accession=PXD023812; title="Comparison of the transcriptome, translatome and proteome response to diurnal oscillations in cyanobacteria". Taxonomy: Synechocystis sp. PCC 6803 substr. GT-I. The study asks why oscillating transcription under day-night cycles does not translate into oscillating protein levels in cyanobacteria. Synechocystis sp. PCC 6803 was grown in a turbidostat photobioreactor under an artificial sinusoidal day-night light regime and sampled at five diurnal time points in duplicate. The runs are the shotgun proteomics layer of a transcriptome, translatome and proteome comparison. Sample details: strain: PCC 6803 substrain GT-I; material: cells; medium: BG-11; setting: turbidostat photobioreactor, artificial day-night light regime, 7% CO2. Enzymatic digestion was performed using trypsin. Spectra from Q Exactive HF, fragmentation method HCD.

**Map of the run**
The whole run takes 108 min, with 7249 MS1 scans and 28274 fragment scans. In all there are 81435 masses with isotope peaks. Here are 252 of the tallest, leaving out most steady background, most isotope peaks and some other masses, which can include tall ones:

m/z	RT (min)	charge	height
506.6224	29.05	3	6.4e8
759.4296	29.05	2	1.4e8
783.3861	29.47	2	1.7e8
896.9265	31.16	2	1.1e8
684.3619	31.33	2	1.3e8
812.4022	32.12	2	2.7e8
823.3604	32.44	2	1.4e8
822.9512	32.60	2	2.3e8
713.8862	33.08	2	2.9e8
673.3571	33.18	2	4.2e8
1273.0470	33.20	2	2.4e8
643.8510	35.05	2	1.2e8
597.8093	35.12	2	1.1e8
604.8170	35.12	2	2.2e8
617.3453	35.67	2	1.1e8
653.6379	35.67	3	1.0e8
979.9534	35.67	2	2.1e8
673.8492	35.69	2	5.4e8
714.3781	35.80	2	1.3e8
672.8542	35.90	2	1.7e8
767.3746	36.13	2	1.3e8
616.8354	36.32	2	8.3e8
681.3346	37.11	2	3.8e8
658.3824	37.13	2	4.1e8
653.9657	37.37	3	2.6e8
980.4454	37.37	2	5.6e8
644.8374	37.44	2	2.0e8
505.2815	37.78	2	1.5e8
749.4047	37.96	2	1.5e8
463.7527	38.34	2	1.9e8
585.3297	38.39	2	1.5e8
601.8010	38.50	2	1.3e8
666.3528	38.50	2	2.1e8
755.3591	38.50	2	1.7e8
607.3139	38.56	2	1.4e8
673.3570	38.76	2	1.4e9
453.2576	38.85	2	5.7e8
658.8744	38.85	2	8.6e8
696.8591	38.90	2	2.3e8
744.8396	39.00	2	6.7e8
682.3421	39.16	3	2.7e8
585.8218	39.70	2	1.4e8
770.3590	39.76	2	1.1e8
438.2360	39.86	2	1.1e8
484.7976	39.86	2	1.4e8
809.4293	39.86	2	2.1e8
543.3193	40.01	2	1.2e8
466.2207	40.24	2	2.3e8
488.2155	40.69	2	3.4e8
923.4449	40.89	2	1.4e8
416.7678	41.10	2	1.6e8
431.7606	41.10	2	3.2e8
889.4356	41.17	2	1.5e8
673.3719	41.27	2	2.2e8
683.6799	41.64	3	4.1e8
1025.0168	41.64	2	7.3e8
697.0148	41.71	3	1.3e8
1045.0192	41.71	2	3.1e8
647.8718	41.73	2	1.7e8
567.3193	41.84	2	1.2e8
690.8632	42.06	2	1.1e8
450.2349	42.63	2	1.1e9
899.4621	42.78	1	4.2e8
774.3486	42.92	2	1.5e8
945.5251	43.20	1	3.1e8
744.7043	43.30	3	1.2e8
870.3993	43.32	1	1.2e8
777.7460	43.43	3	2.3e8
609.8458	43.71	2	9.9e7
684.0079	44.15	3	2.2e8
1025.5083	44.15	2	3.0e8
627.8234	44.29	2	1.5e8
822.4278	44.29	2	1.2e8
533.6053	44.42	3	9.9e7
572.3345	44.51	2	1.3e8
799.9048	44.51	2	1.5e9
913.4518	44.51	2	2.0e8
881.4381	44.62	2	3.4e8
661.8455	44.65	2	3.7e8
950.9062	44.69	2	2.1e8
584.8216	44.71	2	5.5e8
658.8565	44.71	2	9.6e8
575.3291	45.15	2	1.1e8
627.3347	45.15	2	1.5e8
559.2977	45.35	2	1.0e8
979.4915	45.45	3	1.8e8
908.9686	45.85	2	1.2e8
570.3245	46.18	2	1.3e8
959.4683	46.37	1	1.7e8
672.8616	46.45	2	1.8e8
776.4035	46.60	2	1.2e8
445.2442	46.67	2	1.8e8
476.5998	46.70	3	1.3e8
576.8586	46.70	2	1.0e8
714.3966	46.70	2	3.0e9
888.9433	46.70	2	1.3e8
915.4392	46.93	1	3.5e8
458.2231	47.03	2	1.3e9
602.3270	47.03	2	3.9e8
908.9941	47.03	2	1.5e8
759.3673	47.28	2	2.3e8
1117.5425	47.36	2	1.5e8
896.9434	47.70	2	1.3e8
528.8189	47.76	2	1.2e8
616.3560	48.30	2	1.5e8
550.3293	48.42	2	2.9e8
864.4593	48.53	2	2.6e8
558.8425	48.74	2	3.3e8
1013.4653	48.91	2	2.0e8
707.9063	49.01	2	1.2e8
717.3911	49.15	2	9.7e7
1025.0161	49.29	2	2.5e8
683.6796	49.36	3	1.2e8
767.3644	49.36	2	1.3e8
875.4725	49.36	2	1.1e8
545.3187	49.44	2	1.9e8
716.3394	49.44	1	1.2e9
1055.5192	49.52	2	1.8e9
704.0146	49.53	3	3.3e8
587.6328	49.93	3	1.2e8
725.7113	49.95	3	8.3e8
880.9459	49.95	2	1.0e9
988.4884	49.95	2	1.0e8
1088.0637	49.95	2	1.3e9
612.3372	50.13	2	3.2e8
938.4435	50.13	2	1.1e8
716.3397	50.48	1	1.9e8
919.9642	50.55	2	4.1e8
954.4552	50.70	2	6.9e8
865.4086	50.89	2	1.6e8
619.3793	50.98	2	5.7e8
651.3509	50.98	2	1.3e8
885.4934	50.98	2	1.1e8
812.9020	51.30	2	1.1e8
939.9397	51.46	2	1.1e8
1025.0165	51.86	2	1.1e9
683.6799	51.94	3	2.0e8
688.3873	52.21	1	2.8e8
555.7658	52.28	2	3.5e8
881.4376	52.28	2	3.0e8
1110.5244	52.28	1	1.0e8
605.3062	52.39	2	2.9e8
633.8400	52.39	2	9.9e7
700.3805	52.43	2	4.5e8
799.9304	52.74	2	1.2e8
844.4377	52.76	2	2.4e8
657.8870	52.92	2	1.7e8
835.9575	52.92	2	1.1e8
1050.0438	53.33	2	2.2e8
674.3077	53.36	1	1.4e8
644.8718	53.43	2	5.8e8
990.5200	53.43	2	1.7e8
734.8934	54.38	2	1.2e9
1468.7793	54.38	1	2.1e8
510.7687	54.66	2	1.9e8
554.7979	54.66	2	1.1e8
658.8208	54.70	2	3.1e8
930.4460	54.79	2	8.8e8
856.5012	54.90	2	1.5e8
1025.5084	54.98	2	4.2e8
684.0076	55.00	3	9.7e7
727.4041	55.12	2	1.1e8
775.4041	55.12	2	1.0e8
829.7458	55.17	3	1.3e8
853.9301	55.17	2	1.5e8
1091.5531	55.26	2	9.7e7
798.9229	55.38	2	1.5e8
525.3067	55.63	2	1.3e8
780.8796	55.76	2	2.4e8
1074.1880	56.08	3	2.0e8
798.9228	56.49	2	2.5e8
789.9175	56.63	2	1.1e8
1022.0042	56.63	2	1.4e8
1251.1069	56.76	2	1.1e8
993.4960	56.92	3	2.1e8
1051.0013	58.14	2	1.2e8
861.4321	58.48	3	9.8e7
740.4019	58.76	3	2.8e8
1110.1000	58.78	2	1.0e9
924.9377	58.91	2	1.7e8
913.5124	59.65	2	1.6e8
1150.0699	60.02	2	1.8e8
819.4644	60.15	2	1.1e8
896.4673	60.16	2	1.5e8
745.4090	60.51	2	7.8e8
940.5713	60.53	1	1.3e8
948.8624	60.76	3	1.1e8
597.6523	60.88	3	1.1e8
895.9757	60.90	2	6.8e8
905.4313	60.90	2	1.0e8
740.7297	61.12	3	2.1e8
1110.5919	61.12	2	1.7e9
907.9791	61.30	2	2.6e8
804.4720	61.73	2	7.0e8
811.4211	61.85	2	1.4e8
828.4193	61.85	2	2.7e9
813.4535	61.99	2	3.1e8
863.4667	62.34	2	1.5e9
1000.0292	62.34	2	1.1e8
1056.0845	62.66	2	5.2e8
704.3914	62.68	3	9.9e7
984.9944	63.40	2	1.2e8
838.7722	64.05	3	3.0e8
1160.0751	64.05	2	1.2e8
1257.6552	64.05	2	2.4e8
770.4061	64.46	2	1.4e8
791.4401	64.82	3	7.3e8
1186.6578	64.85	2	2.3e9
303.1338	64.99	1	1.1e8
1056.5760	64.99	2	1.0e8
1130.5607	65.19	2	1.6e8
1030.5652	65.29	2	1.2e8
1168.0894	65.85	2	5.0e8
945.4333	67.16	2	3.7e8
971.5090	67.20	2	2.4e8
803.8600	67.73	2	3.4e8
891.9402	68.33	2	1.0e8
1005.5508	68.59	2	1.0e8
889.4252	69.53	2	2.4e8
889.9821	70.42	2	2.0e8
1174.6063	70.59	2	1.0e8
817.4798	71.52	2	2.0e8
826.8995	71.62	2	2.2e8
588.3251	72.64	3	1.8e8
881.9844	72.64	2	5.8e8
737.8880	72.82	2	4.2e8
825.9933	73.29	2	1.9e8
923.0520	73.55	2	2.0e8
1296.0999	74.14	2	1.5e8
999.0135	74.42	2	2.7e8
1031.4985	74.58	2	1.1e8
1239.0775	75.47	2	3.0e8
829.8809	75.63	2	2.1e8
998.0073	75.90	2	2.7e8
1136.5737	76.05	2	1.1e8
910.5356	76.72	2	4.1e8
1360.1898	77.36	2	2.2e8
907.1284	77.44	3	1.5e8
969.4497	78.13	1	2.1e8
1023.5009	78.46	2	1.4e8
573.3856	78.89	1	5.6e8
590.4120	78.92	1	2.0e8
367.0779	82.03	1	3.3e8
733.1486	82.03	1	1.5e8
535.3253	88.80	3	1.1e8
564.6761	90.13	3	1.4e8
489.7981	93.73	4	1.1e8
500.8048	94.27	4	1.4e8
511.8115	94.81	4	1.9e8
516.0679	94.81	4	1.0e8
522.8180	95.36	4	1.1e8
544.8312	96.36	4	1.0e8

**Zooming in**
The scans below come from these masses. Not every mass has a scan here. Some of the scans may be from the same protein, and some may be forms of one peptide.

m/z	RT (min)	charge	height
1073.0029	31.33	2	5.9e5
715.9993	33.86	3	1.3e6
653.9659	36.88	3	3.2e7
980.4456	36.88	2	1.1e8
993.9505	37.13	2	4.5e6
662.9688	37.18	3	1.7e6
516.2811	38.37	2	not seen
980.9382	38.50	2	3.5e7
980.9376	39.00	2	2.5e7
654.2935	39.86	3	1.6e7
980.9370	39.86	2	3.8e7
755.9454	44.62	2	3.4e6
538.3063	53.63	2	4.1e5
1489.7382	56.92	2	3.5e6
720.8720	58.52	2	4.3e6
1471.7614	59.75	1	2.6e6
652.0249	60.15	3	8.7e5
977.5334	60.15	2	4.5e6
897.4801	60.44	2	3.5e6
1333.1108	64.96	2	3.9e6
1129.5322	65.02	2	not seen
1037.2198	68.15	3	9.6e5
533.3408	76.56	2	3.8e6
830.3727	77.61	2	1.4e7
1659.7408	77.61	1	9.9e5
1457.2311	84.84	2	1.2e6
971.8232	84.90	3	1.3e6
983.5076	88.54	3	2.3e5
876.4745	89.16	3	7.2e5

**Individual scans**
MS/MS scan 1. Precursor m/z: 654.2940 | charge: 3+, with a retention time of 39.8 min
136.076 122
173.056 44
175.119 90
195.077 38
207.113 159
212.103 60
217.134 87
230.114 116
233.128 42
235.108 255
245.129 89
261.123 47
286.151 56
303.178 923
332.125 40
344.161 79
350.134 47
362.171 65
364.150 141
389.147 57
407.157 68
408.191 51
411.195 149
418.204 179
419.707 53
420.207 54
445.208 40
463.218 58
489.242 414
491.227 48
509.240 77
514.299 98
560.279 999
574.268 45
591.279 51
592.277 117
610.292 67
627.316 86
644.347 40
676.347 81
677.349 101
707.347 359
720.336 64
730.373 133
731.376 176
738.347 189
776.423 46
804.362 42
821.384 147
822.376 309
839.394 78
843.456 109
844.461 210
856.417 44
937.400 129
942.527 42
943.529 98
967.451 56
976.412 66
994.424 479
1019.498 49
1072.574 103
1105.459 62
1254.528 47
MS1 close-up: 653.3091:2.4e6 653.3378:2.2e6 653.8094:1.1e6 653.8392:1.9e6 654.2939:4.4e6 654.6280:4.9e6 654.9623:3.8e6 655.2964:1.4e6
Suggested sequence: FPYTTQTQGN[Deamidated]N[Deamidated]FAADQR
Est. probability: 98%
Ion assignments: 136.076 = imm. Y, 173.056 = int. GN[Deamidated], 175.119 = y1, 212.103 = int. TQ-H2O, 217.134 = a2, 230.114 = int. TQ, 233.128 = int. PY-CO, 245.129 = b2, 261.123 = int. PY, 286.151 = y2-NH3, 303.178 = y2, 344.161 = int. PYT-H2O, 362.171 = int. PYT, 408.191 = b3, 418.204 = y3, 463.218 = int. PYTT, 489.242 = y4, 491.227 = b4-H2O, 509.240 = b4, 560.279 = y5, 591.279 = int. PYTTQ, 592.277 = b5-H2O, 610.292 = b5, 707.347 = y6, 720.336 = b6-H2O, 738.347 = b6, 804.362 = y7-H2O, 821.384 = b7-H2O, 822.376 = y7, 839.394 = b7, 937.400 = y8, 967.451 = b8, 976.412 = y9-H2O, 994.424 = y9, 1105.459 = y10-NH3, 1254.528 = b11

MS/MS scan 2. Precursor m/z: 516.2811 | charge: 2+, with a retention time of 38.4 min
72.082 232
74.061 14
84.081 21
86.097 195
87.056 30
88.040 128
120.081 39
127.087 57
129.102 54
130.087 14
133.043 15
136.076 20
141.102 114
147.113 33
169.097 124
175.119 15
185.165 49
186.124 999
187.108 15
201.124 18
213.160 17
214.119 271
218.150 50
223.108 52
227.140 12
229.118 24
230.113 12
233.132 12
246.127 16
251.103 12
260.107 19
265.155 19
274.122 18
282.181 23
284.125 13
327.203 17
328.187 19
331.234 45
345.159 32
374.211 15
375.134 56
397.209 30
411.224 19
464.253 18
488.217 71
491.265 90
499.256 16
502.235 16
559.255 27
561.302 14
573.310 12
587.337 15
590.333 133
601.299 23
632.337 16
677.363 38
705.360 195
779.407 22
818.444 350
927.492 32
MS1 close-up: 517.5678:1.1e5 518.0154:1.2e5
Suggested sequence: NVIDVC[Carbamidomethyl]LAK
Est. probability: 99%
Ion assignments: 72.082 = imm. V, 84.081 = imm. K-NH3, 86.097 = imm. L/I, 87.056 = a1, 88.040 = imm. D, 129.102 = y1-H2O, 130.087 = y1-NH3, 133.043 = imm. C(cam), 147.113 = y1, 185.165 = int. VI-CO, 186.124 = a2, 201.124 = y2-NH3, 213.160 = int. VI, 214.119 = b2, 218.150 = y2, 229.118 = int. ID, 246.127 = int. C[Carbamidomethyl]L-CO, 260.107 = int. VC[Carbamidomethyl], 274.122 = int. C[Carbamidomethyl]L, 327.203 = b3, 328.187 = int. VID, 331.234 = y3, 345.159 = int. C[Carbamidomethyl]LA, 375.134 = int. DVC[Carbamidomethyl], 488.217 = int. IDVC[Carbamidomethyl], 491.265 = y4, 573.310 = y5-NH3, 590.333 = y5, 705.360 = y6, 818.444 = y7

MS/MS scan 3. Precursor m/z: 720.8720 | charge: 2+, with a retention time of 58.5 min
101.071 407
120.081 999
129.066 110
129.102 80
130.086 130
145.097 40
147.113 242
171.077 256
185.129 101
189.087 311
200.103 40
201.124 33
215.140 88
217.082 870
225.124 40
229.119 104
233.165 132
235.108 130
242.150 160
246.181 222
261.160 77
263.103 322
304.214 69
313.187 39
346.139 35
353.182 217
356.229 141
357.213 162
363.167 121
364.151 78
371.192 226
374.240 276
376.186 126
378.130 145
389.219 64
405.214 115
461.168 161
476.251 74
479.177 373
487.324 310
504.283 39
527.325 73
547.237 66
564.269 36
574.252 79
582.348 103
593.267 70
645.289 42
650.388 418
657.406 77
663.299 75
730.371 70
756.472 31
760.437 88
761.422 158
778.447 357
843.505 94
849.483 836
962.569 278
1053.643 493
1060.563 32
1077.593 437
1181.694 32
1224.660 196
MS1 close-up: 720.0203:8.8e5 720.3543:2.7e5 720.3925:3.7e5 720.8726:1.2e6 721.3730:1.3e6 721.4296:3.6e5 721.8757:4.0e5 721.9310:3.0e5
Suggested sequence: TDFDLAQYLQVK
Est. probability: 99%
Ion assignments: 101.071 = imm. Q, 120.081 = imm. F, 129.102 = y1-H2O, 130.086 = y1-NH3, 147.113 = y1, 185.129 = int. LA, 189.087 = a2, 200.103 = int. AQ, 201.124 = int. DL-CO, 217.082 = b2, 229.119 = int. DL, 235.108 = int. DF-CO, 242.150 = int. LQ, 246.181 = y2, 263.103 = int. DF, 313.187 = int. LAQ, 346.139 = b3-H2O, 356.229 = y3-H2O, 357.213 = y3-NH3, 363.167 = int. AQY, 364.151 = b3, 374.240 = y3, 376.186 = int. FDL, 378.130 = int. DFD, 405.214 = int. QYL, 461.168 = b4-H2O, 476.251 = int. LAQY, 479.177 = b4, 487.324 = y4, 504.283 = int. YLQV, 574.252 = b5-H2O, 645.289 = b6-H2O, 650.388 = y5, 663.299 = b6, 761.422 = y6-NH3, 778.447 = y6, 849.483 = y7, 962.569 = y8, 1060.563 = y9-NH3, 1077.593 = y9, 1224.660 = y10

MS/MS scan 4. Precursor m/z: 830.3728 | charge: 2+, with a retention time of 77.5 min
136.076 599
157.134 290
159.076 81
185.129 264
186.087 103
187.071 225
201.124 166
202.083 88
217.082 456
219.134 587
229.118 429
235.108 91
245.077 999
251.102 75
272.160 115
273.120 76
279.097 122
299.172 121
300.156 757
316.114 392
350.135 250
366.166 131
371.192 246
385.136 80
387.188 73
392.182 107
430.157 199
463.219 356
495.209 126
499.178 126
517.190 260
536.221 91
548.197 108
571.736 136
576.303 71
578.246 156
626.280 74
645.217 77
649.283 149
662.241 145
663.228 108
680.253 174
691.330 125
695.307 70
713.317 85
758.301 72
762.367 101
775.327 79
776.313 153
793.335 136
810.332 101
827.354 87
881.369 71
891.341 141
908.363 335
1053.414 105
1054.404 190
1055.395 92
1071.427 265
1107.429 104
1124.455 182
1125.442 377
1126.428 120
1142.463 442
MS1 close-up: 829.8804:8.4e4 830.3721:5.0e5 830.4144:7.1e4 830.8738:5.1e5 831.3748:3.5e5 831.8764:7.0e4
Suggested sequence: DEANSYLDYAIN[Deamidated]ALS
Est. probability: 98%
Ion assignments: 136.076 = imm. Y, 157.134 = int. AI-CO, 159.076 = int. N[Deamidated]A-CO, 185.129 = int. AI, 186.087 = int. AN, 187.071 = int. N[Deamidated]A, 201.124 = y2-H2O, 202.083 = int. NS, 217.082 = a2, 219.134 = y2, 229.118 = int. LD, 235.108 = int. YA, 245.077 = b2, 251.102 = int. SY, 272.160 = y3-H2O, 273.120 = int. ANS, 279.097 = int. DY, 300.156 = int. AIN[Deamidated], 316.114 = b3, 350.135 = int. DYA, 371.192 = int. AIN[Deamidated]A, 387.188 = y4-H2O, 392.182 = int. YLD, 430.157 = b4, 463.219 = int. LDYA, 499.178 = b5-H2O, 517.190 = b5, 662.241 = b6-H2O, 663.228 = b6-NH3, 680.253 = b6, 775.327 = b7-H2O, 776.313 = b7-NH3, 793.335 = b7, 891.341 = b8-NH3, 908.363 = b8, 1053.414 = b9-H2O, 1054.404 = b9-NH3, 1071.427 = b9, 1124.455 = b10-H2O, 1125.442 = b10-NH3, 1142.463 = b10

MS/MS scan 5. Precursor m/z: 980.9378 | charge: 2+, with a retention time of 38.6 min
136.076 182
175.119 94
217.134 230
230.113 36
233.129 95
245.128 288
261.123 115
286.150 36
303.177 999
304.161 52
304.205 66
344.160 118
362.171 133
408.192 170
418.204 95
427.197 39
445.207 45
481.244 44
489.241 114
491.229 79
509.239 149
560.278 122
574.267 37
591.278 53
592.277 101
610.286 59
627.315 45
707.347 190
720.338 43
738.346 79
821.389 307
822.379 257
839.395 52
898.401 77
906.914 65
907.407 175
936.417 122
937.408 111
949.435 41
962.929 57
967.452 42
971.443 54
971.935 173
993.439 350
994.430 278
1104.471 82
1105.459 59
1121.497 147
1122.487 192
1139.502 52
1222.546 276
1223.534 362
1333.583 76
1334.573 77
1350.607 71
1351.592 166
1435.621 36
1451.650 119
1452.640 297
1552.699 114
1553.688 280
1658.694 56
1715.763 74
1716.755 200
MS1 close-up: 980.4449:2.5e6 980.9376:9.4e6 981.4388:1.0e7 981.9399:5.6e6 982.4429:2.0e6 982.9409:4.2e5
Same neutral mass as scan 1, in a different charge state. Recurring here: that scan's y2, y3, y4, y5, y6, y7, y8 and y9.
Suggested sequence: FPYTTQTQGN[Deamidated]N[Deamidated]FAADQR
Est. probability: 95%
Ion assignments: 136.076 = imm. Y, 175.119 = y1, 217.134 = a2, 230.113 = int. TQ, 233.129 = int. PY-CO, 245.128 = b2, 261.123 = int. PY, 286.150 = y2-NH3, 303.177 = y2, 344.160 = int. PYT-H2O, 362.171 = int. PYT, 408.192 = b3, 418.204 = y3, 481.244 = a4, 489.241 = y4, 491.229 = b4-H2O, 509.239 = b4, 560.278 = y5, 591.278 = int. PYTTQ, 592.277 = b5-H2O, 610.286 = b5, 707.347 = y6, 720.338 = b6-H2O, 738.346 = b6, 821.389 = b7-H2O, 822.379 = y7, 839.395 = b7, 898.401 = y16-H2O++, 907.407 = y16++, 937.408 = y8, 949.435 = b8-H2O, 967.452 = b8, 971.935 = precursor-H2O++, 994.430 = y9, 1104.471 = y10-H2O, 1105.459 = y10-NH3, 1121.497 = b10-H2O, 1122.487 = y10, 1139.502 = b10, 1223.534 = y11, 1333.583 = y12-H2O, 1334.573 = y12-NH3, 1351.592 = y12, 1435.621 = y13-NH3, 1452.640 = y13, 1553.688 = y14, 1658.694 = b15, 1716.755 = y15

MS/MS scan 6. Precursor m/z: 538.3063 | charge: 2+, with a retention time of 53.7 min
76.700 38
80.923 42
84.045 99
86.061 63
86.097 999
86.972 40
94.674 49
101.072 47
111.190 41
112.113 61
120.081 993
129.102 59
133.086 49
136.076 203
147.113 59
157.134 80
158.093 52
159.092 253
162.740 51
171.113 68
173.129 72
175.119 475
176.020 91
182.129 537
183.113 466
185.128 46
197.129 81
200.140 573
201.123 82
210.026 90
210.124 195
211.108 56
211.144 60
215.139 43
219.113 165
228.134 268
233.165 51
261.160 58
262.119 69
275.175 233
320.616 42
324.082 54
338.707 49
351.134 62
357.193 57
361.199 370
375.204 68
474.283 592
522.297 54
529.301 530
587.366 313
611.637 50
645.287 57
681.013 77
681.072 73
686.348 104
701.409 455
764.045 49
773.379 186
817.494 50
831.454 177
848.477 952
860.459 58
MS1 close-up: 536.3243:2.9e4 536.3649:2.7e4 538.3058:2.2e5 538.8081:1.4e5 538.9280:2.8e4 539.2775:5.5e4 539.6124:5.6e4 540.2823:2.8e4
Suggested sequence: QVFNILWR
Est. probability: 99%
Ion assignments: 84.045 = imm. Q-NH3, 86.097 = imm. L/I, 101.072 = a1, 120.081 = imm. F, 158.093 = y1-NH3, 159.092 = imm. W, 175.119 = y1, 200.140 = a2, 210.124 = b2-H2O, 211.108 = b2-NH3, 228.134 = b2, 262.119 = int. FN, 357.193 = b3-H2O, 361.199 = y2, 375.204 = b3, 474.283 = y3, 529.301 = precursor-H2O++, 587.366 = y4, 701.409 = y5, 831.454 = y6-NH3, 848.477 = y6

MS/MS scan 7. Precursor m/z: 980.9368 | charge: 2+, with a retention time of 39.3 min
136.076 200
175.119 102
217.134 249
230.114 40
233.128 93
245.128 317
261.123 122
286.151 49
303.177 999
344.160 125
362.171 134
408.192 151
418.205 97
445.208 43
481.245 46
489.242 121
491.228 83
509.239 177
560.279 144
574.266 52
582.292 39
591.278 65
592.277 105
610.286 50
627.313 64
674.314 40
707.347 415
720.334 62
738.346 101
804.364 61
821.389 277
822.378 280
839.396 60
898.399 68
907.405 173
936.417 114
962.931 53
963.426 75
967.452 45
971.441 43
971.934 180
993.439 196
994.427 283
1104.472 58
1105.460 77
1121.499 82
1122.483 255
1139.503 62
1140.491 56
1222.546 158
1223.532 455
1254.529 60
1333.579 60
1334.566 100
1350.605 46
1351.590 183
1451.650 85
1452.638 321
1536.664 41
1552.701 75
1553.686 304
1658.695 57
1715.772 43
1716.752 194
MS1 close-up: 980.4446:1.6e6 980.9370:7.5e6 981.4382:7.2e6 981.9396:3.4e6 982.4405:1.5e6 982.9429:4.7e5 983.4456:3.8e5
The same neutral mass as scan 1, at another charge. Shared peaks include scan 1's y1, y2, y3, y4, y5, y6, y7 and y9.
Suggested sequence: FPYTTQTQGN[Deamidated]N[Deamidated]FAADQR
Est. probability: 80%
Other candidates: FPYTTQTQ[Deamidated]GNN[Deamidated]FAADQR 10%; FPYTTQTQ[Deamidated]GN[Deamidated]NFAADQR 5%
These differ only in where the modification sits.
Ion assignments for the leading candidate: 136.076 = imm. Y, 175.119 = y1, 217.134 = a2, 230.114 = int. TQ, 233.128 = int. PY-CO, 245.128 = b2, 261.123 = int. PY, 286.151 = y2-NH3, 303.177 = y2, 344.160 = int. PYT-H2O, 362.171 = int. PYT, 408.192 = b3, 418.205 = y3, 481.245 = a4, 489.242 = y4, 491.228 = b4-H2O, 509.239 = b4, 560.279 = y5, 582.292 = a5, 591.278 = int. PYTTQ, 592.277 = b5-H2O, 610.286 = b5, 707.347 = y6, 720.334 = b6-H2O, 738.346 = b6, 804.364 = y7-H2O, 821.389 = b7-H2O, 822.378 = y7, 839.396 = b7, 898.399 = y16-H2O++, 907.405 = y16++, 967.452 = b8, 971.934 = precursor-H2O++, 994.427 = y9, 1104.472 = y10-H2O, 1105.460 = y10-NH3, 1121.499 = b10-H2O, 1122.483 = y10, 1139.503 = b10, 1223.532 = y11, 1254.529 = b11, 1333.579 = y12-H2O, 1334.566 = y12-NH3, 1351.590 = y12, 1452.638 = y13, 1536.664 = y14-NH3, 1553.686 = y14, 1658.695 = b15, 1716.752 = y15

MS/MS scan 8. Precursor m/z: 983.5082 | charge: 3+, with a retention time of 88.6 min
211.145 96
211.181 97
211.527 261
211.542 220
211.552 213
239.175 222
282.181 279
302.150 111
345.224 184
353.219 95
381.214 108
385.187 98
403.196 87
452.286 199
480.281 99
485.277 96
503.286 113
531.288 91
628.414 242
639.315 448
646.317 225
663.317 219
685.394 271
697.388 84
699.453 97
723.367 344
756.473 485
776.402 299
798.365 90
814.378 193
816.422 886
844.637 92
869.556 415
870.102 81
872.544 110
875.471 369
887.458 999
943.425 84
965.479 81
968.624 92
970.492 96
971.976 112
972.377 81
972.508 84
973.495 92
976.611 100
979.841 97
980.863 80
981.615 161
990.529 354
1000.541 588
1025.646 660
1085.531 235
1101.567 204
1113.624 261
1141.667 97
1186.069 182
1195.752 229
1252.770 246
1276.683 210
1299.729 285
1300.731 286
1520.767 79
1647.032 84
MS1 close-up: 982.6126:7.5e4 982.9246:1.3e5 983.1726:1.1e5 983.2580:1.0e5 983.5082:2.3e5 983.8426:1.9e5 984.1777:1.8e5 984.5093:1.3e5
Suggested sequence: [Delta:H(2)C(2)]-IVTYC[Carbamidomethyl]LVAGGTGPLDEYLIAGIDEINR
Est. probability: 85%
Ion assignments: 211.181 = a2, 239.175 = b2, 485.277 = b4-H2O, 503.286 = b4, 531.288 = y4, 646.317 = y5, 663.317 = b5, 776.402 = b6, 816.422 = y7, 875.471 = b7, 887.458 = y8, 973.495 = y18++, 1000.541 = y9, 1113.624 = y10, 1276.683 = y11, 1520.767 = y13

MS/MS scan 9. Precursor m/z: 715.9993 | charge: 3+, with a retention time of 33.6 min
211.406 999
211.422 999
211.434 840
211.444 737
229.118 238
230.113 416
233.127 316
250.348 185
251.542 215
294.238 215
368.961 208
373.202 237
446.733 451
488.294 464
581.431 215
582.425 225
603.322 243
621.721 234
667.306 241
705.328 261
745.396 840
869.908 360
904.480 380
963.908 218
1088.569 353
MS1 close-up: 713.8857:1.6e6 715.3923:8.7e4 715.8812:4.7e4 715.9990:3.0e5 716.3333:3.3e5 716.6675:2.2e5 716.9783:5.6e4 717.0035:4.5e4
Against scan 5, this peptide measures about 185.12 Da heavier. Shifted by that mass: scan 5's y2 to 488.294 (y4 here), y3 to 603.322 (y5 here), y5 to 745.396 (y7 here).
Suggested sequence: FPYTTQTQGN[Deamidated]N[Deamidated]FAADQRGK
Est. probability: 50%
Other candidates: FPYTTQ[Deamidated]TQGNN[Deamidated]FAADQRGK 10%; FPYTTQTQ[Deamidated]GNN[Deamidated]FAADQRGK 10%; FPYTTQ[Deamidated]TQGN[Deamidated]NFAADQRGK 10%
These differ only in where the modification sits.
Ion assignments for the leading candidate: 373.202 = y7++, 446.733 = y8++, 488.294 = y4, 603.322 = y5, 745.396 = y7, 869.908 = y16++

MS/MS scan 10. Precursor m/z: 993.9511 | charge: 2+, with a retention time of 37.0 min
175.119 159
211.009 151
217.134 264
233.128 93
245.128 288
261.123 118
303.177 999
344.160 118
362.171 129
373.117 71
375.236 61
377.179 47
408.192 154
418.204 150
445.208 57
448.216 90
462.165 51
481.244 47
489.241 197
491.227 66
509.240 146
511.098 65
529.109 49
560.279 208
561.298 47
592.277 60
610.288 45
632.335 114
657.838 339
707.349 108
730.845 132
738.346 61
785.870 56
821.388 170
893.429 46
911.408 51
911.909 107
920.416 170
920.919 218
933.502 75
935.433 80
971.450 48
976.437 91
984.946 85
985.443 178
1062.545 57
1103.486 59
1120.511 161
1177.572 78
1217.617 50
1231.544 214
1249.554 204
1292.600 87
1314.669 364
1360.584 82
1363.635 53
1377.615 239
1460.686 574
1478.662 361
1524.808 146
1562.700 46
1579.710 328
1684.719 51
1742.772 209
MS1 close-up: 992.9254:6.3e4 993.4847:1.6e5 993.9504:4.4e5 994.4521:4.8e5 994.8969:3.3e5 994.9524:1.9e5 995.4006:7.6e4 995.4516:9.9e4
Against scan 5, this peptide measures about 26.03 Da heavier. The peaks in common include that scan's b5, b6, y1, y2, y3, y4, y5 and y6. Shifted by that mass: that scan's b15 to 1684.719, y11 to 1249.554, y12 to 1377.615, y13 to 1478.662, y14 to 1579.710.
Suggested sequence: FPYTTQT[Formyl]QGNNFAADQR
Est. probability: 90%
Ion assignments: 175.119 = y1, 217.134 = a2, 233.128 = int. PY-CO, 245.128 = b2, 261.123 = int. PY, 303.177 = y2, 344.160 = int. PYT-H2O, 362.171 = int. PYT, 408.192 = b3, 418.204 = y3, 481.244 = a4, 489.241 = y4, 491.227 = b4-H2O, 509.240 = b4, 560.279 = y5, 592.277 = b5-H2O, 610.288 = b5, 707.349 = y6, 738.346 = b6, 821.388 = y7, 911.408 = y16-H2O++, 911.909 = y16-NH3++, 920.416 = y16++, 920.919 = y16++ iso1, 935.433 = y8, 984.946 = precursor-H2O++, 985.443 = precursor-NH3++, 1103.486 = y10-NH3, 1120.511 = y10, 1231.544 = y11-H2O, 1249.554 = y11, 1360.584 = y12-NH3, 1377.615 = y12, 1478.662 = y13, 1579.710 = y14, 1684.719 = b15, 1742.772 = y15

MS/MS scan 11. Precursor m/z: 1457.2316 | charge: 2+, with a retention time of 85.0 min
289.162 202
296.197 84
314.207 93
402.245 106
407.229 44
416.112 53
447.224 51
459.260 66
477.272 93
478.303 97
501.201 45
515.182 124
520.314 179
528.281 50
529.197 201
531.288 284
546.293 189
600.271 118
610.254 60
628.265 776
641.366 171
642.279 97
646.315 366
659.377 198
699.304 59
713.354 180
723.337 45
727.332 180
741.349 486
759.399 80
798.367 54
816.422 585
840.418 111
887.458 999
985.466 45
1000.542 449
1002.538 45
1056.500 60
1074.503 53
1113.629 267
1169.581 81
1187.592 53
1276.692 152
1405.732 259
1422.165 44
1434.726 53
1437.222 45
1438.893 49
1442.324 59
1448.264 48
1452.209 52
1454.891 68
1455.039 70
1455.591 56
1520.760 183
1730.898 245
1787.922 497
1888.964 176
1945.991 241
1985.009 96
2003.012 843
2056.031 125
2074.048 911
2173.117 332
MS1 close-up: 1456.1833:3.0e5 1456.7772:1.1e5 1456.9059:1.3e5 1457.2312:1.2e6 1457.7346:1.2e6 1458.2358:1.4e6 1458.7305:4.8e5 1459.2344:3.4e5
Relative to scan 8, the neutral mass is about 35.05 Da lighter. Recurring here: scan 8's y4, y5, y7, y8, y9, y10, y11 and y13. Moved by the same mass: scan 8's b5 to 628.265, b6 to 741.349, b7 to 840.418.
Suggested sequence: IVTYC[Trioxidation]LVAGGTGPLDEYLIAGIDEINR
Est. probability: 90%
Ion assignments: 289.162 = y2, 296.197 = b3-H2O, 314.207 = b3, 402.245 = y3, 416.112 = int. TYC[Trioxidation], 459.260 = b4-H2O, 477.272 = b4, 515.182 = int. VTYC[Trioxidation], 529.197 = int. TYC[Trioxidation]L, 531.288 = y4, 600.271 = a5, 610.254 = b5-H2O, 628.265 = b5, 646.315 = y5, 713.354 = a6, 723.337 = b6-H2O, 741.349 = b6, 759.399 = y6, 816.422 = y7, 840.418 = b7, 887.458 = y8, 1000.542 = y9, 1113.629 = y10, 1276.692 = y11, 1405.732 = y12, 1520.760 = y13, 1730.898 = y15, 1787.922 = y16, 1888.964 = y17, 1945.991 = y18, 1985.009 = y19-H2O, 2003.012 = y19, 2056.031 = y20-H2O, 2074.048 = y20, 2173.117 = y21

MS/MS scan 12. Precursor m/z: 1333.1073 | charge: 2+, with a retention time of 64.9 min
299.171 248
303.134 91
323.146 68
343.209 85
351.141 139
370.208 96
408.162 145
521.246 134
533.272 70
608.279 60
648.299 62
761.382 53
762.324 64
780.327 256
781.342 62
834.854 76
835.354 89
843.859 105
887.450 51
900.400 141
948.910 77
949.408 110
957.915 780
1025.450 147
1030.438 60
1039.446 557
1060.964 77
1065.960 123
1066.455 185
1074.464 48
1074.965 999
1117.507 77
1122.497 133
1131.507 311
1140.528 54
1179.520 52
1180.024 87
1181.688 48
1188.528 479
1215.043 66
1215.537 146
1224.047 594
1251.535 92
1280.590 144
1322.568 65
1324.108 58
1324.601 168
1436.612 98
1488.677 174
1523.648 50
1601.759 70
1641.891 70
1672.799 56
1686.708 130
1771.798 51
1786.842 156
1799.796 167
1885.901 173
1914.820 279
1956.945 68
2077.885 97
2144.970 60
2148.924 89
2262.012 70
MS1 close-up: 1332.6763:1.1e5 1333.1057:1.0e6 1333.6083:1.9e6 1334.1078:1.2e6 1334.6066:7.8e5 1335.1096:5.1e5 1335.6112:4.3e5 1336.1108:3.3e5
Suggested sequence: [Formyl]-ANHGLSGDARDEANSYLDYAINALS
Est. probability: 80%
Ion assignments: 299.171 = int. AIN, 323.146 = a3, 351.141 = b3, 370.208 = int. AINA, 408.162 = b4, 521.246 = b5, 608.279 = b6, 762.324 = b15++, 780.327 = b8, 834.854 = b16-H2O++, 835.354 = b16-H2O++ iso1, 843.859 = b16++, 900.400 = b17++, 948.910 = b18-H2O++, 949.408 = b18-NH3++, 957.915 = b18++, 1030.438 = b19-H2O++, 1039.446 = b19++, 1065.960 = b20-H2O++, 1066.455 = b20-NH3++, 1074.965 = b20++, 1122.497 = b11, 1131.507 = b21++, 1179.520 = b22-H2O++, 1180.024 = b22-NH3++, 1188.528 = b22++, 1215.043 = b23-H2O++, 1215.537 = b23-NH3++, 1224.047 = b23++, 1251.535 = b12, 1280.590 = b24++, 1322.568 = b13, 1324.108 = precursor-H2O++, 1324.601 = precursor-NH3++, 1436.612 = b14, 1523.648 = b15, 1686.708 = b16, 1771.798 = a17, 1799.796 = b17, 1885.901 = y17, 1914.820 = b18, 2077.885 = b19, 2144.970 = y20, 2148.924 = b20, 2262.012 = b21

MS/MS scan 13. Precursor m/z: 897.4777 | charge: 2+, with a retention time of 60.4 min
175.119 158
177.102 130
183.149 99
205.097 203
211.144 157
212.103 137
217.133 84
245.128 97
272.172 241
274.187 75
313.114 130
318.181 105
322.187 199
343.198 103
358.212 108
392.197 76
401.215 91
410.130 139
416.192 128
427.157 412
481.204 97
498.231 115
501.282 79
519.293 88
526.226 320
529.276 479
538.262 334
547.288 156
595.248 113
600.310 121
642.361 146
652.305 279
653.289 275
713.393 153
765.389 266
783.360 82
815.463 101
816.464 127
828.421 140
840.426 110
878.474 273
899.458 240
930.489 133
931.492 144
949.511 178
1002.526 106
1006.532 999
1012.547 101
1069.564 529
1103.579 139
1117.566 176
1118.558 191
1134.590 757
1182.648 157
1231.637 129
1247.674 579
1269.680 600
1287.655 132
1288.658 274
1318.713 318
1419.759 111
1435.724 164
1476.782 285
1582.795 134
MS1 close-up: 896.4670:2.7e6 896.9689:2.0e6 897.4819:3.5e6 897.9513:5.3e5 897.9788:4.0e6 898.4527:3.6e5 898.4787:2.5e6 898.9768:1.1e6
Suggested sequence: GFIGTALQGALINSEFR
Est. probability: 99%
Ion assignments: 175.119 = y1, 177.102 = a2, 205.097 = b2, 318.181 = b3, 322.187 = y2, 343.198 = int. IGTA, 519.293 = a6, 529.276 = b6-H2O, 538.262 = y4, 547.288 = b6, 642.361 = b7-H2O, 652.305 = y5, 765.389 = y6, 828.421 = b9-NH3, 878.474 = y7, 899.458 = b10-NH3, 931.492 = y8-H2O, 949.511 = y8, 1006.532 = y9, 1012.547 = b11-NH3, 1117.566 = y10-NH3, 1134.590 = y10, 1247.674 = y11, 1318.713 = y12, 1419.759 = y13, 1476.782 = y14

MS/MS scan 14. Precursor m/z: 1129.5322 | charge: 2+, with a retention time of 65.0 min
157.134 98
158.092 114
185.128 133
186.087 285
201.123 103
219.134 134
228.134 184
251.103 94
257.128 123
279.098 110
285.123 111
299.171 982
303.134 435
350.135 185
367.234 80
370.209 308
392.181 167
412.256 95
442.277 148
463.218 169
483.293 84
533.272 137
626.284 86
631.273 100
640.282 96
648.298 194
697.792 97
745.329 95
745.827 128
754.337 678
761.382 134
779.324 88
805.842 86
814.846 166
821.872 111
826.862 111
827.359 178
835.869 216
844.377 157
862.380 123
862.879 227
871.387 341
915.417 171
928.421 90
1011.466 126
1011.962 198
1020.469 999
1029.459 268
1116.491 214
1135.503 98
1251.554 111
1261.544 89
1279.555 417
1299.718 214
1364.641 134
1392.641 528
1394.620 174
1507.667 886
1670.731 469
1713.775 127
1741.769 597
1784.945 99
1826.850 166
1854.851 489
Suggested sequence: LSGDARDEANSYLDYAINALS
Est. probability: 99%
Ion assignments: 157.134 = int. AI-CO, 158.092 = int. AN-CO, 185.128 = int. AI, 186.087 = int. AN, 201.123 = b2, 219.134 = y2, 228.134 = int. IN, 251.103 = int. SY, 279.098 = int. DY, 299.171 = int. AIN, 350.135 = int. DYA, 370.209 = int. AINA, 392.181 = int. YLD, 412.256 = int. INAL, 463.218 = int. LDYA, 631.273 = b12-H2O++, 640.282 = b12++, 745.329 = b14-H2O++, 745.827 = b14-NH3++, 754.337 = b14++, 826.862 = b15-H2O++, 827.359 = b8-NH3, 835.869 = b15++, 844.377 = b8, 862.380 = b16-H2O++, 862.879 = b16-NH3++, 871.387 = b16++, 915.417 = b9, 1011.962 = b19-NH3++, 1020.469 = b19++, 1029.459 = b10, 1116.491 = b11, 1251.554 = a12, 1261.544 = b12-H2O, 1279.555 = b12, 1364.641 = a13, 1392.641 = b13, 1507.667 = b14, 1670.731 = b15, 1713.775 = a16, 1741.769 = b16, 1826.850 = a17, 1854.851 = b17

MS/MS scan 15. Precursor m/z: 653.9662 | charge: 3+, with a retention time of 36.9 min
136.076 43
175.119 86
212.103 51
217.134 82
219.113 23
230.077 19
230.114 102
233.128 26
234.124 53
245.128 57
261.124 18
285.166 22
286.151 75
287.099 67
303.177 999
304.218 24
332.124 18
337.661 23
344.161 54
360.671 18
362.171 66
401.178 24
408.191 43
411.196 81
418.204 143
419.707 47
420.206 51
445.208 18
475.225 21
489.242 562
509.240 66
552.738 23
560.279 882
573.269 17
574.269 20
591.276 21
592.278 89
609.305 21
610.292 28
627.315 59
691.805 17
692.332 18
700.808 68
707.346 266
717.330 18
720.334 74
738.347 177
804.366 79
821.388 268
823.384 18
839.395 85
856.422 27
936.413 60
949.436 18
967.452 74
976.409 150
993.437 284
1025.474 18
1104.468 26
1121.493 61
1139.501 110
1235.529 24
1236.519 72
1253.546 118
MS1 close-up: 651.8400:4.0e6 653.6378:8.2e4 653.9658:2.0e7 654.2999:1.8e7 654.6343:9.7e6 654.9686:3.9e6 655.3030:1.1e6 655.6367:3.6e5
Compared with scan 1, this peptide measures about 0.98 Da lighter. Shared peaks include that scan's b7, b8, y1, y2, y3, y4, y5 and y6. Shifted by that mass: scan 1's b11 to 1253.546, y7 to 821.388, y8 to 936.413, y9 to 993.437.
Suggested sequence: FPYTTQTQGN[Deamidated]NFAADQR
Est. probability: 98%
Ion assignments: 136.076 = imm. Y, 175.119 = y1, 212.103 = int. TQ-H2O, 217.134 = a2, 219.113 = int. FA, 230.077 = int. N[Deamidated]N, 230.114 = int. TQ, 233.128 = int. PY-CO, 245.128 = b2, 261.124 = int. PY, 285.166 = y2-H2O, 286.151 = y2-NH3, 287.099 = int. GN[Deamidated]N, 303.177 = y2, 344.161 = int. PYT-H2O, 362.171 = int. PYT, 401.178 = y3-NH3, 408.191 = b3, 411.196 = y7++, 418.204 = y3, 489.242 = y4, 509.240 = b4, 552.738 = y10-NH3++, 560.279 = y5, 591.276 = int. PYTTQ, 592.278 = b5-H2O, 610.292 = b5, 707.346 = y6, 717.330 = y13-H2O++, 720.334 = b6-H2O, 738.347 = b6, 804.366 = y7-NH3, 821.388 = y7, 839.395 = b7, 936.413 = y8, 949.436 = b8-H2O, 967.452 = b8, 976.409 = y9-NH3, 993.437 = y9, 1104.468 = y10-NH3, 1121.493 = y10, 1139.501 = b10, 1235.529 = b11-H2O, 1236.519 = b11-NH3, 1253.546 = b11

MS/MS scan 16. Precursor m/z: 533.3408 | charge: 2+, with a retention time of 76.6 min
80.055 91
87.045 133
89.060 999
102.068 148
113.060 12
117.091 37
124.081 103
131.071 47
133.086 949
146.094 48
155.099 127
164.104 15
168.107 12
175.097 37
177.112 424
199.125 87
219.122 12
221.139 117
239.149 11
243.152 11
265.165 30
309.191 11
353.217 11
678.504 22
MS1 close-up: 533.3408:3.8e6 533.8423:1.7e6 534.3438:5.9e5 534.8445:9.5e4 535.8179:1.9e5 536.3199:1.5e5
Suggested sequence: no confident match

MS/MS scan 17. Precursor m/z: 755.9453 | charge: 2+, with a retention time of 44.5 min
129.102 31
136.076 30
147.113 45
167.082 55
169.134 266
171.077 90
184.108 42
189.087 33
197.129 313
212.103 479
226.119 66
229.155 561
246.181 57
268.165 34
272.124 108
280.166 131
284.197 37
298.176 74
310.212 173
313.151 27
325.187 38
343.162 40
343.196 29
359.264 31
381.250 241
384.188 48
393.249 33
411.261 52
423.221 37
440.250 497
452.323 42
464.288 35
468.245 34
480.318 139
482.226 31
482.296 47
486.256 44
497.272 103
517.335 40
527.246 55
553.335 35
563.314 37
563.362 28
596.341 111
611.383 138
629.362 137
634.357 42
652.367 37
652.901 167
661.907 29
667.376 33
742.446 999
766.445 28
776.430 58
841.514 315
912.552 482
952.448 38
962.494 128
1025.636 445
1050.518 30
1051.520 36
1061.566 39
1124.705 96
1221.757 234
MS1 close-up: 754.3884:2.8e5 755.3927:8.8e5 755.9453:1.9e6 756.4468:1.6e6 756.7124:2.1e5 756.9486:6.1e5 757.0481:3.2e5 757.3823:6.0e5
Suggested sequence: TSTPVLAVPQSAIVK
Est. probability: 99%
Ion assignments: 129.102 = y1-H2O, 147.113 = y1, 169.134 = int. PV-CO, 171.077 = b2-H2O, 189.087 = b2, 197.129 = int. PV, 226.119 = int. PQ, 229.155 = y2-NH3, 246.181 = y2, 268.165 = int. AVP, 272.124 = b3-H2O, 280.166 = int. TPV-H2O, 284.197 = int. VLA, 298.176 = int. TPV, 310.212 = int. PVL, 313.151 = int. PQS, 325.187 = int. VPQ, 359.264 = y3, 381.250 = int. PVLA, 384.188 = int. PQSA, 411.261 = int. TPVL, 468.245 = b5-H2O, 480.318 = int. PVLAV, 486.256 = b5, 497.272 = int. PQSAI, 517.335 = y5, 596.341 = int. PQSAIV, 611.383 = y12++, 652.367 = b7-H2O, 652.901 = y13-H2O++, 661.907 = y13++, 742.446 = y7, 841.514 = y8, 912.552 = y9, 1025.636 = y10, 1124.705 = y11, 1221.757 = y12

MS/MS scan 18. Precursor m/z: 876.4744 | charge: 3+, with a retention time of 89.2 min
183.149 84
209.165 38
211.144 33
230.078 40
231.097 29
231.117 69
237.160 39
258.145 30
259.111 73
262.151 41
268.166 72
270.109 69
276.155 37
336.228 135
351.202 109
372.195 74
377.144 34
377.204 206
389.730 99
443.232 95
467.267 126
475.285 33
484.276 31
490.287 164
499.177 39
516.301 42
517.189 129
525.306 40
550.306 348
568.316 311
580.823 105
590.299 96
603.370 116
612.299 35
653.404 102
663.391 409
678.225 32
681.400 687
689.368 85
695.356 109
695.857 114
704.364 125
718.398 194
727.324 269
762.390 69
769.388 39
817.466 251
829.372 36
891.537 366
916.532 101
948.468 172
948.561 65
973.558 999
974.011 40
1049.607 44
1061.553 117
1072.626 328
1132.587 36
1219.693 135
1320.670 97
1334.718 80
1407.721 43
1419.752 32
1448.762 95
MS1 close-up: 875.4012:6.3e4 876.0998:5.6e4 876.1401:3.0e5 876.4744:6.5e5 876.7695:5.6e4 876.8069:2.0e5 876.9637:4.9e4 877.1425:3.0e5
Suggested sequence: no reliable match

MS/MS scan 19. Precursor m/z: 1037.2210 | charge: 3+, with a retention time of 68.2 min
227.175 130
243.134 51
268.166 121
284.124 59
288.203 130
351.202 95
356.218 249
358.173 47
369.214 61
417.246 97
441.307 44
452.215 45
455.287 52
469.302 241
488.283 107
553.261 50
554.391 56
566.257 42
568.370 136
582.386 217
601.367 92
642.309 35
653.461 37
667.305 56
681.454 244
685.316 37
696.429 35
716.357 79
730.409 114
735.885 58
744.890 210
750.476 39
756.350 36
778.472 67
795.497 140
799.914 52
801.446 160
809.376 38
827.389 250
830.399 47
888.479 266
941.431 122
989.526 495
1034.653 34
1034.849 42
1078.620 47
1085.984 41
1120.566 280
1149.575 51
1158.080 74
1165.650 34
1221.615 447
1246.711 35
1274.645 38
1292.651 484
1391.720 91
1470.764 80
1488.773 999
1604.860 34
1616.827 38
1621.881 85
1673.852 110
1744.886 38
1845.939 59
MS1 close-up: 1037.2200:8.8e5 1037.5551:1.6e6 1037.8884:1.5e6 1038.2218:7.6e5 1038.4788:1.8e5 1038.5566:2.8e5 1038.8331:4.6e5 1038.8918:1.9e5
Suggested sequence: LLELLVNPGESVTAGQPVATMTSAELAELR
Est. probability: 99%
Ion assignments: 227.175 = b2, 243.134 = int. LE, 268.166 = int. PVA, 284.124 = int. PGE, 288.203 = y2, 356.218 = b3, 358.173 = int. TAGQ, 369.214 = int. PVAT, 417.246 = y3, 441.307 = a4, 455.287 = int. ELLV, 469.302 = b4, 488.283 = y4, 554.391 = a5, 582.386 = b5, 601.367 = y5, 653.461 = a6, 681.454 = b6, 730.409 = y6, 735.885 = y14-H2O++, 744.890 = y14++, 778.472 = b7-NH3, 795.497 = b7, 799.914 = y15-H2O++, 801.446 = y7, 888.479 = y8, 989.526 = y9, 1078.620 = b10, 1120.566 = y10, 1149.575 = y23-NH3++, 1158.080 = y23++, 1165.650 = b11, 1221.615 = y11, 1246.711 = b12-H2O, 1274.645 = y12-H2O, 1292.651 = y12, 1391.720 = y13, 1470.764 = y14-H2O, 1488.773 = y14, 1604.860 = b16-NH3, 1616.827 = y15, 1621.881 = b16, 1673.852 = y16, 1744.886 = y17, 1845.939 = y18

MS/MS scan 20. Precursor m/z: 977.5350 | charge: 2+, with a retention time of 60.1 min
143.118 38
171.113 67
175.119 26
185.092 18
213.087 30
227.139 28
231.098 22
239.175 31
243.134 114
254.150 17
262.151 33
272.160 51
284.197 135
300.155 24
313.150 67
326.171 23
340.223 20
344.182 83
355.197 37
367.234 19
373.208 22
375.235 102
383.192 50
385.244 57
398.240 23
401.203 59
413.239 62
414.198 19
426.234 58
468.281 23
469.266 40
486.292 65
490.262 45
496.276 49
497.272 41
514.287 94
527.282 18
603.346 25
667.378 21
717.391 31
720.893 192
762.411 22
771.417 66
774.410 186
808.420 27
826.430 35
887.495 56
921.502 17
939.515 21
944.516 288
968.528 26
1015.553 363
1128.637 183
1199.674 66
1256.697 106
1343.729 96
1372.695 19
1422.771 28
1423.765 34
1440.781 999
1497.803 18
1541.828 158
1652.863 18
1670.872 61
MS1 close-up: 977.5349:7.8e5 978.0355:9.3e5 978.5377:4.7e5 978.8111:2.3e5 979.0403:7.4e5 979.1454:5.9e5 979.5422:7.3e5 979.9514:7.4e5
Suggested sequence: GLLETPSGAIAGLGNLDLSR
Est. probability: 99%
Ion assignments: 143.118 = a2, 171.113 = b2, 175.119 = y1, 185.092 = int. PS, 213.087 = int. ET-H2O, 231.098 = int. ET, 243.134 = int. LE, 262.151 = y2, 284.197 = b3, 313.150 = int. PSGA, 326.171 = int. LET-H2O, 344.182 = int. LET, 375.235 = y3, 385.244 = a4, 398.240 = int. LGNL, 413.239 = b4, 426.234 = int. PSGAI, 486.292 = a5, 490.262 = y4, 496.276 = b5-H2O, 497.272 = int. PSGAIA, 514.287 = b5, 603.346 = y5, 717.391 = y6, 720.893 = y15++, 762.411 = y16-H2O++, 771.417 = y16++, 774.410 = y7, 808.420 = b9-H2O, 826.430 = b9, 887.495 = y8, 921.502 = b10-H2O, 939.515 = b10, 944.516 = y9, 968.528 = precursor-H2O++, 1015.553 = y10, 1128.637 = y11, 1199.674 = y12, 1256.697 = y13, 1343.729 = y14, 1422.771 = y15-H2O, 1423.765 = y15-NH3, 1440.781 = y15, 1541.828 = y16, 1652.863 = y17-H2O, 1670.872 = y17

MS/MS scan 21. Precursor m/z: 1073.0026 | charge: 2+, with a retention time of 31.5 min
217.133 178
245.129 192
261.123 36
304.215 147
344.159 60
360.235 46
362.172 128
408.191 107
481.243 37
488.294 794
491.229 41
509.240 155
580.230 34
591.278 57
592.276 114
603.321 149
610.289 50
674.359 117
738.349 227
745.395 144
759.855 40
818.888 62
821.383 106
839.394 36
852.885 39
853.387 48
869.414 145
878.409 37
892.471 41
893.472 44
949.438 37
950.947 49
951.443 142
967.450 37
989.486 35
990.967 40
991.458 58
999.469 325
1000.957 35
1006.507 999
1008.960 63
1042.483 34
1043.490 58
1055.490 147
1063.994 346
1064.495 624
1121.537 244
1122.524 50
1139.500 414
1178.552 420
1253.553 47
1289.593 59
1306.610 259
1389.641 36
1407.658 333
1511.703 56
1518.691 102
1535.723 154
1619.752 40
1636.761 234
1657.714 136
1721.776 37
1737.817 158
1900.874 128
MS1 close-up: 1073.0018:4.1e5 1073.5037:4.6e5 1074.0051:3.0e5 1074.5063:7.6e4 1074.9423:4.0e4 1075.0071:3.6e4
Compared with scan 5, the neutral mass is about 184.13 Da heavier. Recurring here: that scan's b2, b3, b4, b5, b6, b7, b8 and b10. Moved by the same mass: that scan's y7 to 1006.507 (y9 here), y8 to 1121.537 (y10 here), y9 to 1178.552 (y11 here), y10 to 1306.610 (y12 here), y11 to 1407.658 (y13 here).
Suggested sequence: FPYTTQTQGN[Deamidated]NFAADQRGK
Est. probability: 99%
Ion assignments: 217.133 = a2, 245.129 = b2, 261.123 = int. PY, 344.159 = int. PYT-H2O, 360.235 = y3, 362.172 = int. PYT, 408.191 = b3, 481.243 = a4, 488.294 = y4, 491.229 = b4-H2O, 509.240 = b4, 591.278 = int. PYTTQ, 592.276 = b5-H2O, 603.321 = y5, 610.289 = b5, 674.359 = y6, 738.349 = b6, 745.395 = y7, 759.855 = y14-NH3++, 818.888 = y15++, 821.383 = b7-H2O, 839.394 = b7, 869.414 = y16++, 892.471 = y8, 893.472 = y8 iso1, 949.438 = b8-H2O, 950.947 = y17++, 967.450 = b8, 989.486 = y9-NH3, 990.967 = y18-NH3++, 999.469 = y18++, 1006.507 = y9, 1063.994 = precursor-H2O++, 1064.495 = precursor-NH3++, 1121.537 = y10, 1139.500 = b10, 1178.552 = y11, 1253.553 = b11, 1289.593 = y12-NH3, 1306.610 = y12, 1389.641 = y13-H2O, 1407.658 = y13, 1518.691 = y14-NH3, 1535.723 = y14, 1619.752 = y15-NH3, 1636.761 = y15, 1657.714 = b15, 1737.817 = y16, 1900.874 = y17

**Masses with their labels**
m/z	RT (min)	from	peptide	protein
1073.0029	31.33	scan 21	FPYTTQTQGN[Deamidated]NFAADQRGK	cpcA
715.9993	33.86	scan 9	FPYTTQTQGN[Deamidated]N[Deamidated]FAADQRGK (uncertain)	cpcA, if the peptide is right
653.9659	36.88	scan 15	FPYTTQTQGN[Deamidated]NFAADQR	cpcA
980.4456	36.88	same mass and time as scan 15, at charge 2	FPYTTQTQGN[Deamidated]NFAADQR	cpcA
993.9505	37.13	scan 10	FPYTTQT[Formyl]QGNNFAADQR	cpcA
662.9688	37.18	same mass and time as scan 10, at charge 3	FPYTTQT[Formyl]QGNNFAADQR	cpcA
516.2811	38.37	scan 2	NVIDVC[Carbamidomethyl]LAK	Slr1617 protein (P72895)
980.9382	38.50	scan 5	FPYTTQTQGN[Deamidated]N[Deamidated]FAADQR	cpcA
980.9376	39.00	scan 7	FPYTTQTQGN[Deamidated]N[Deamidated]FAADQR (site uncertain)	cpcA
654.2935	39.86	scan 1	FPYTTQTQGN[Deamidated]N[Deamidated]FAADQR	cpcA
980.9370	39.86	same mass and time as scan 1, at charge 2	FPYTTQTQGN[Deamidated]N[Deamidated]FAADQR	cpcA
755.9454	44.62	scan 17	TSTPVLAVPQSAIVK	Slr6042 protein (Q6YRW2)
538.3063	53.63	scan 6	QVFNILWR	Sll0585 protein (Q55865)
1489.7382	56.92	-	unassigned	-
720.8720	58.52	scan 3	TDFDLAQYLQVK	crtE
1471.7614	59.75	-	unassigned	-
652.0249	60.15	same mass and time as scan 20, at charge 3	GLLETPSGAIAGLGNLDLSR	nnr
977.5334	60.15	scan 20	GLLETPSGAIAGLGNLDLSR	nnr
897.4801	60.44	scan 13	GFIGTALQGALINSEFR	Slr1617 protein (P72895)
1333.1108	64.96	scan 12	[Formyl]-ANHGLSGDARDEANSYLDYAINALS (uncertain)	cpcA, if the peptide is right
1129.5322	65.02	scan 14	LSGDARDEANSYLDYAINALS	cpcA
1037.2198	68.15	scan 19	LLELLVNPGESVTAGQPVATMTSAELAELR	Slr6042 protein (Q6YRW2)
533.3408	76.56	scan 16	unassigned	-
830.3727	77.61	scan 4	DEANSYLDYAIN[Deamidated]ALS	cpcA
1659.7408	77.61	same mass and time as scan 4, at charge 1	DEANSYLDYAIN[Deamidated]ALS	cpcA
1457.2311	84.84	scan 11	IVTYC[Trioxidation]LVAGGTGPLDEYLIAGIDEINR	cpcA
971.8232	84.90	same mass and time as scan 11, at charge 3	IVTYC[Trioxidation]LVAGGTGPLDEYLIAGIDEINR	cpcA
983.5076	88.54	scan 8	[Delta:H(2)C(2)]-IVTYC[Carbamidomethyl]LVAGGTGPLDEYLIAGIDEINR	cpcA
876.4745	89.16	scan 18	unassigned	-

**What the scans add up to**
- Scans 1, 4, 5, 7, 8, 10, 11, 14, 15 and 21: 5 peptides of C-phycocyanin alpha subunit (cpcA, Q54715). These scans cover residues 63-81, 94-120 and 142-162 of its 162 residues. Scans 9 and 12 may belong here too.
- Scans 2 and 13: 2 peptides of Slr1617 protein (slr1617, P72895). These scans cover residues 137-153 and 207-215 of its 411 residues.
- Scans 17 and 19: 2 peptides of Slr6042 protein (slr6042, Q6YRW2). These scans cover residues 98-127 and 386-400 of its 545 residues.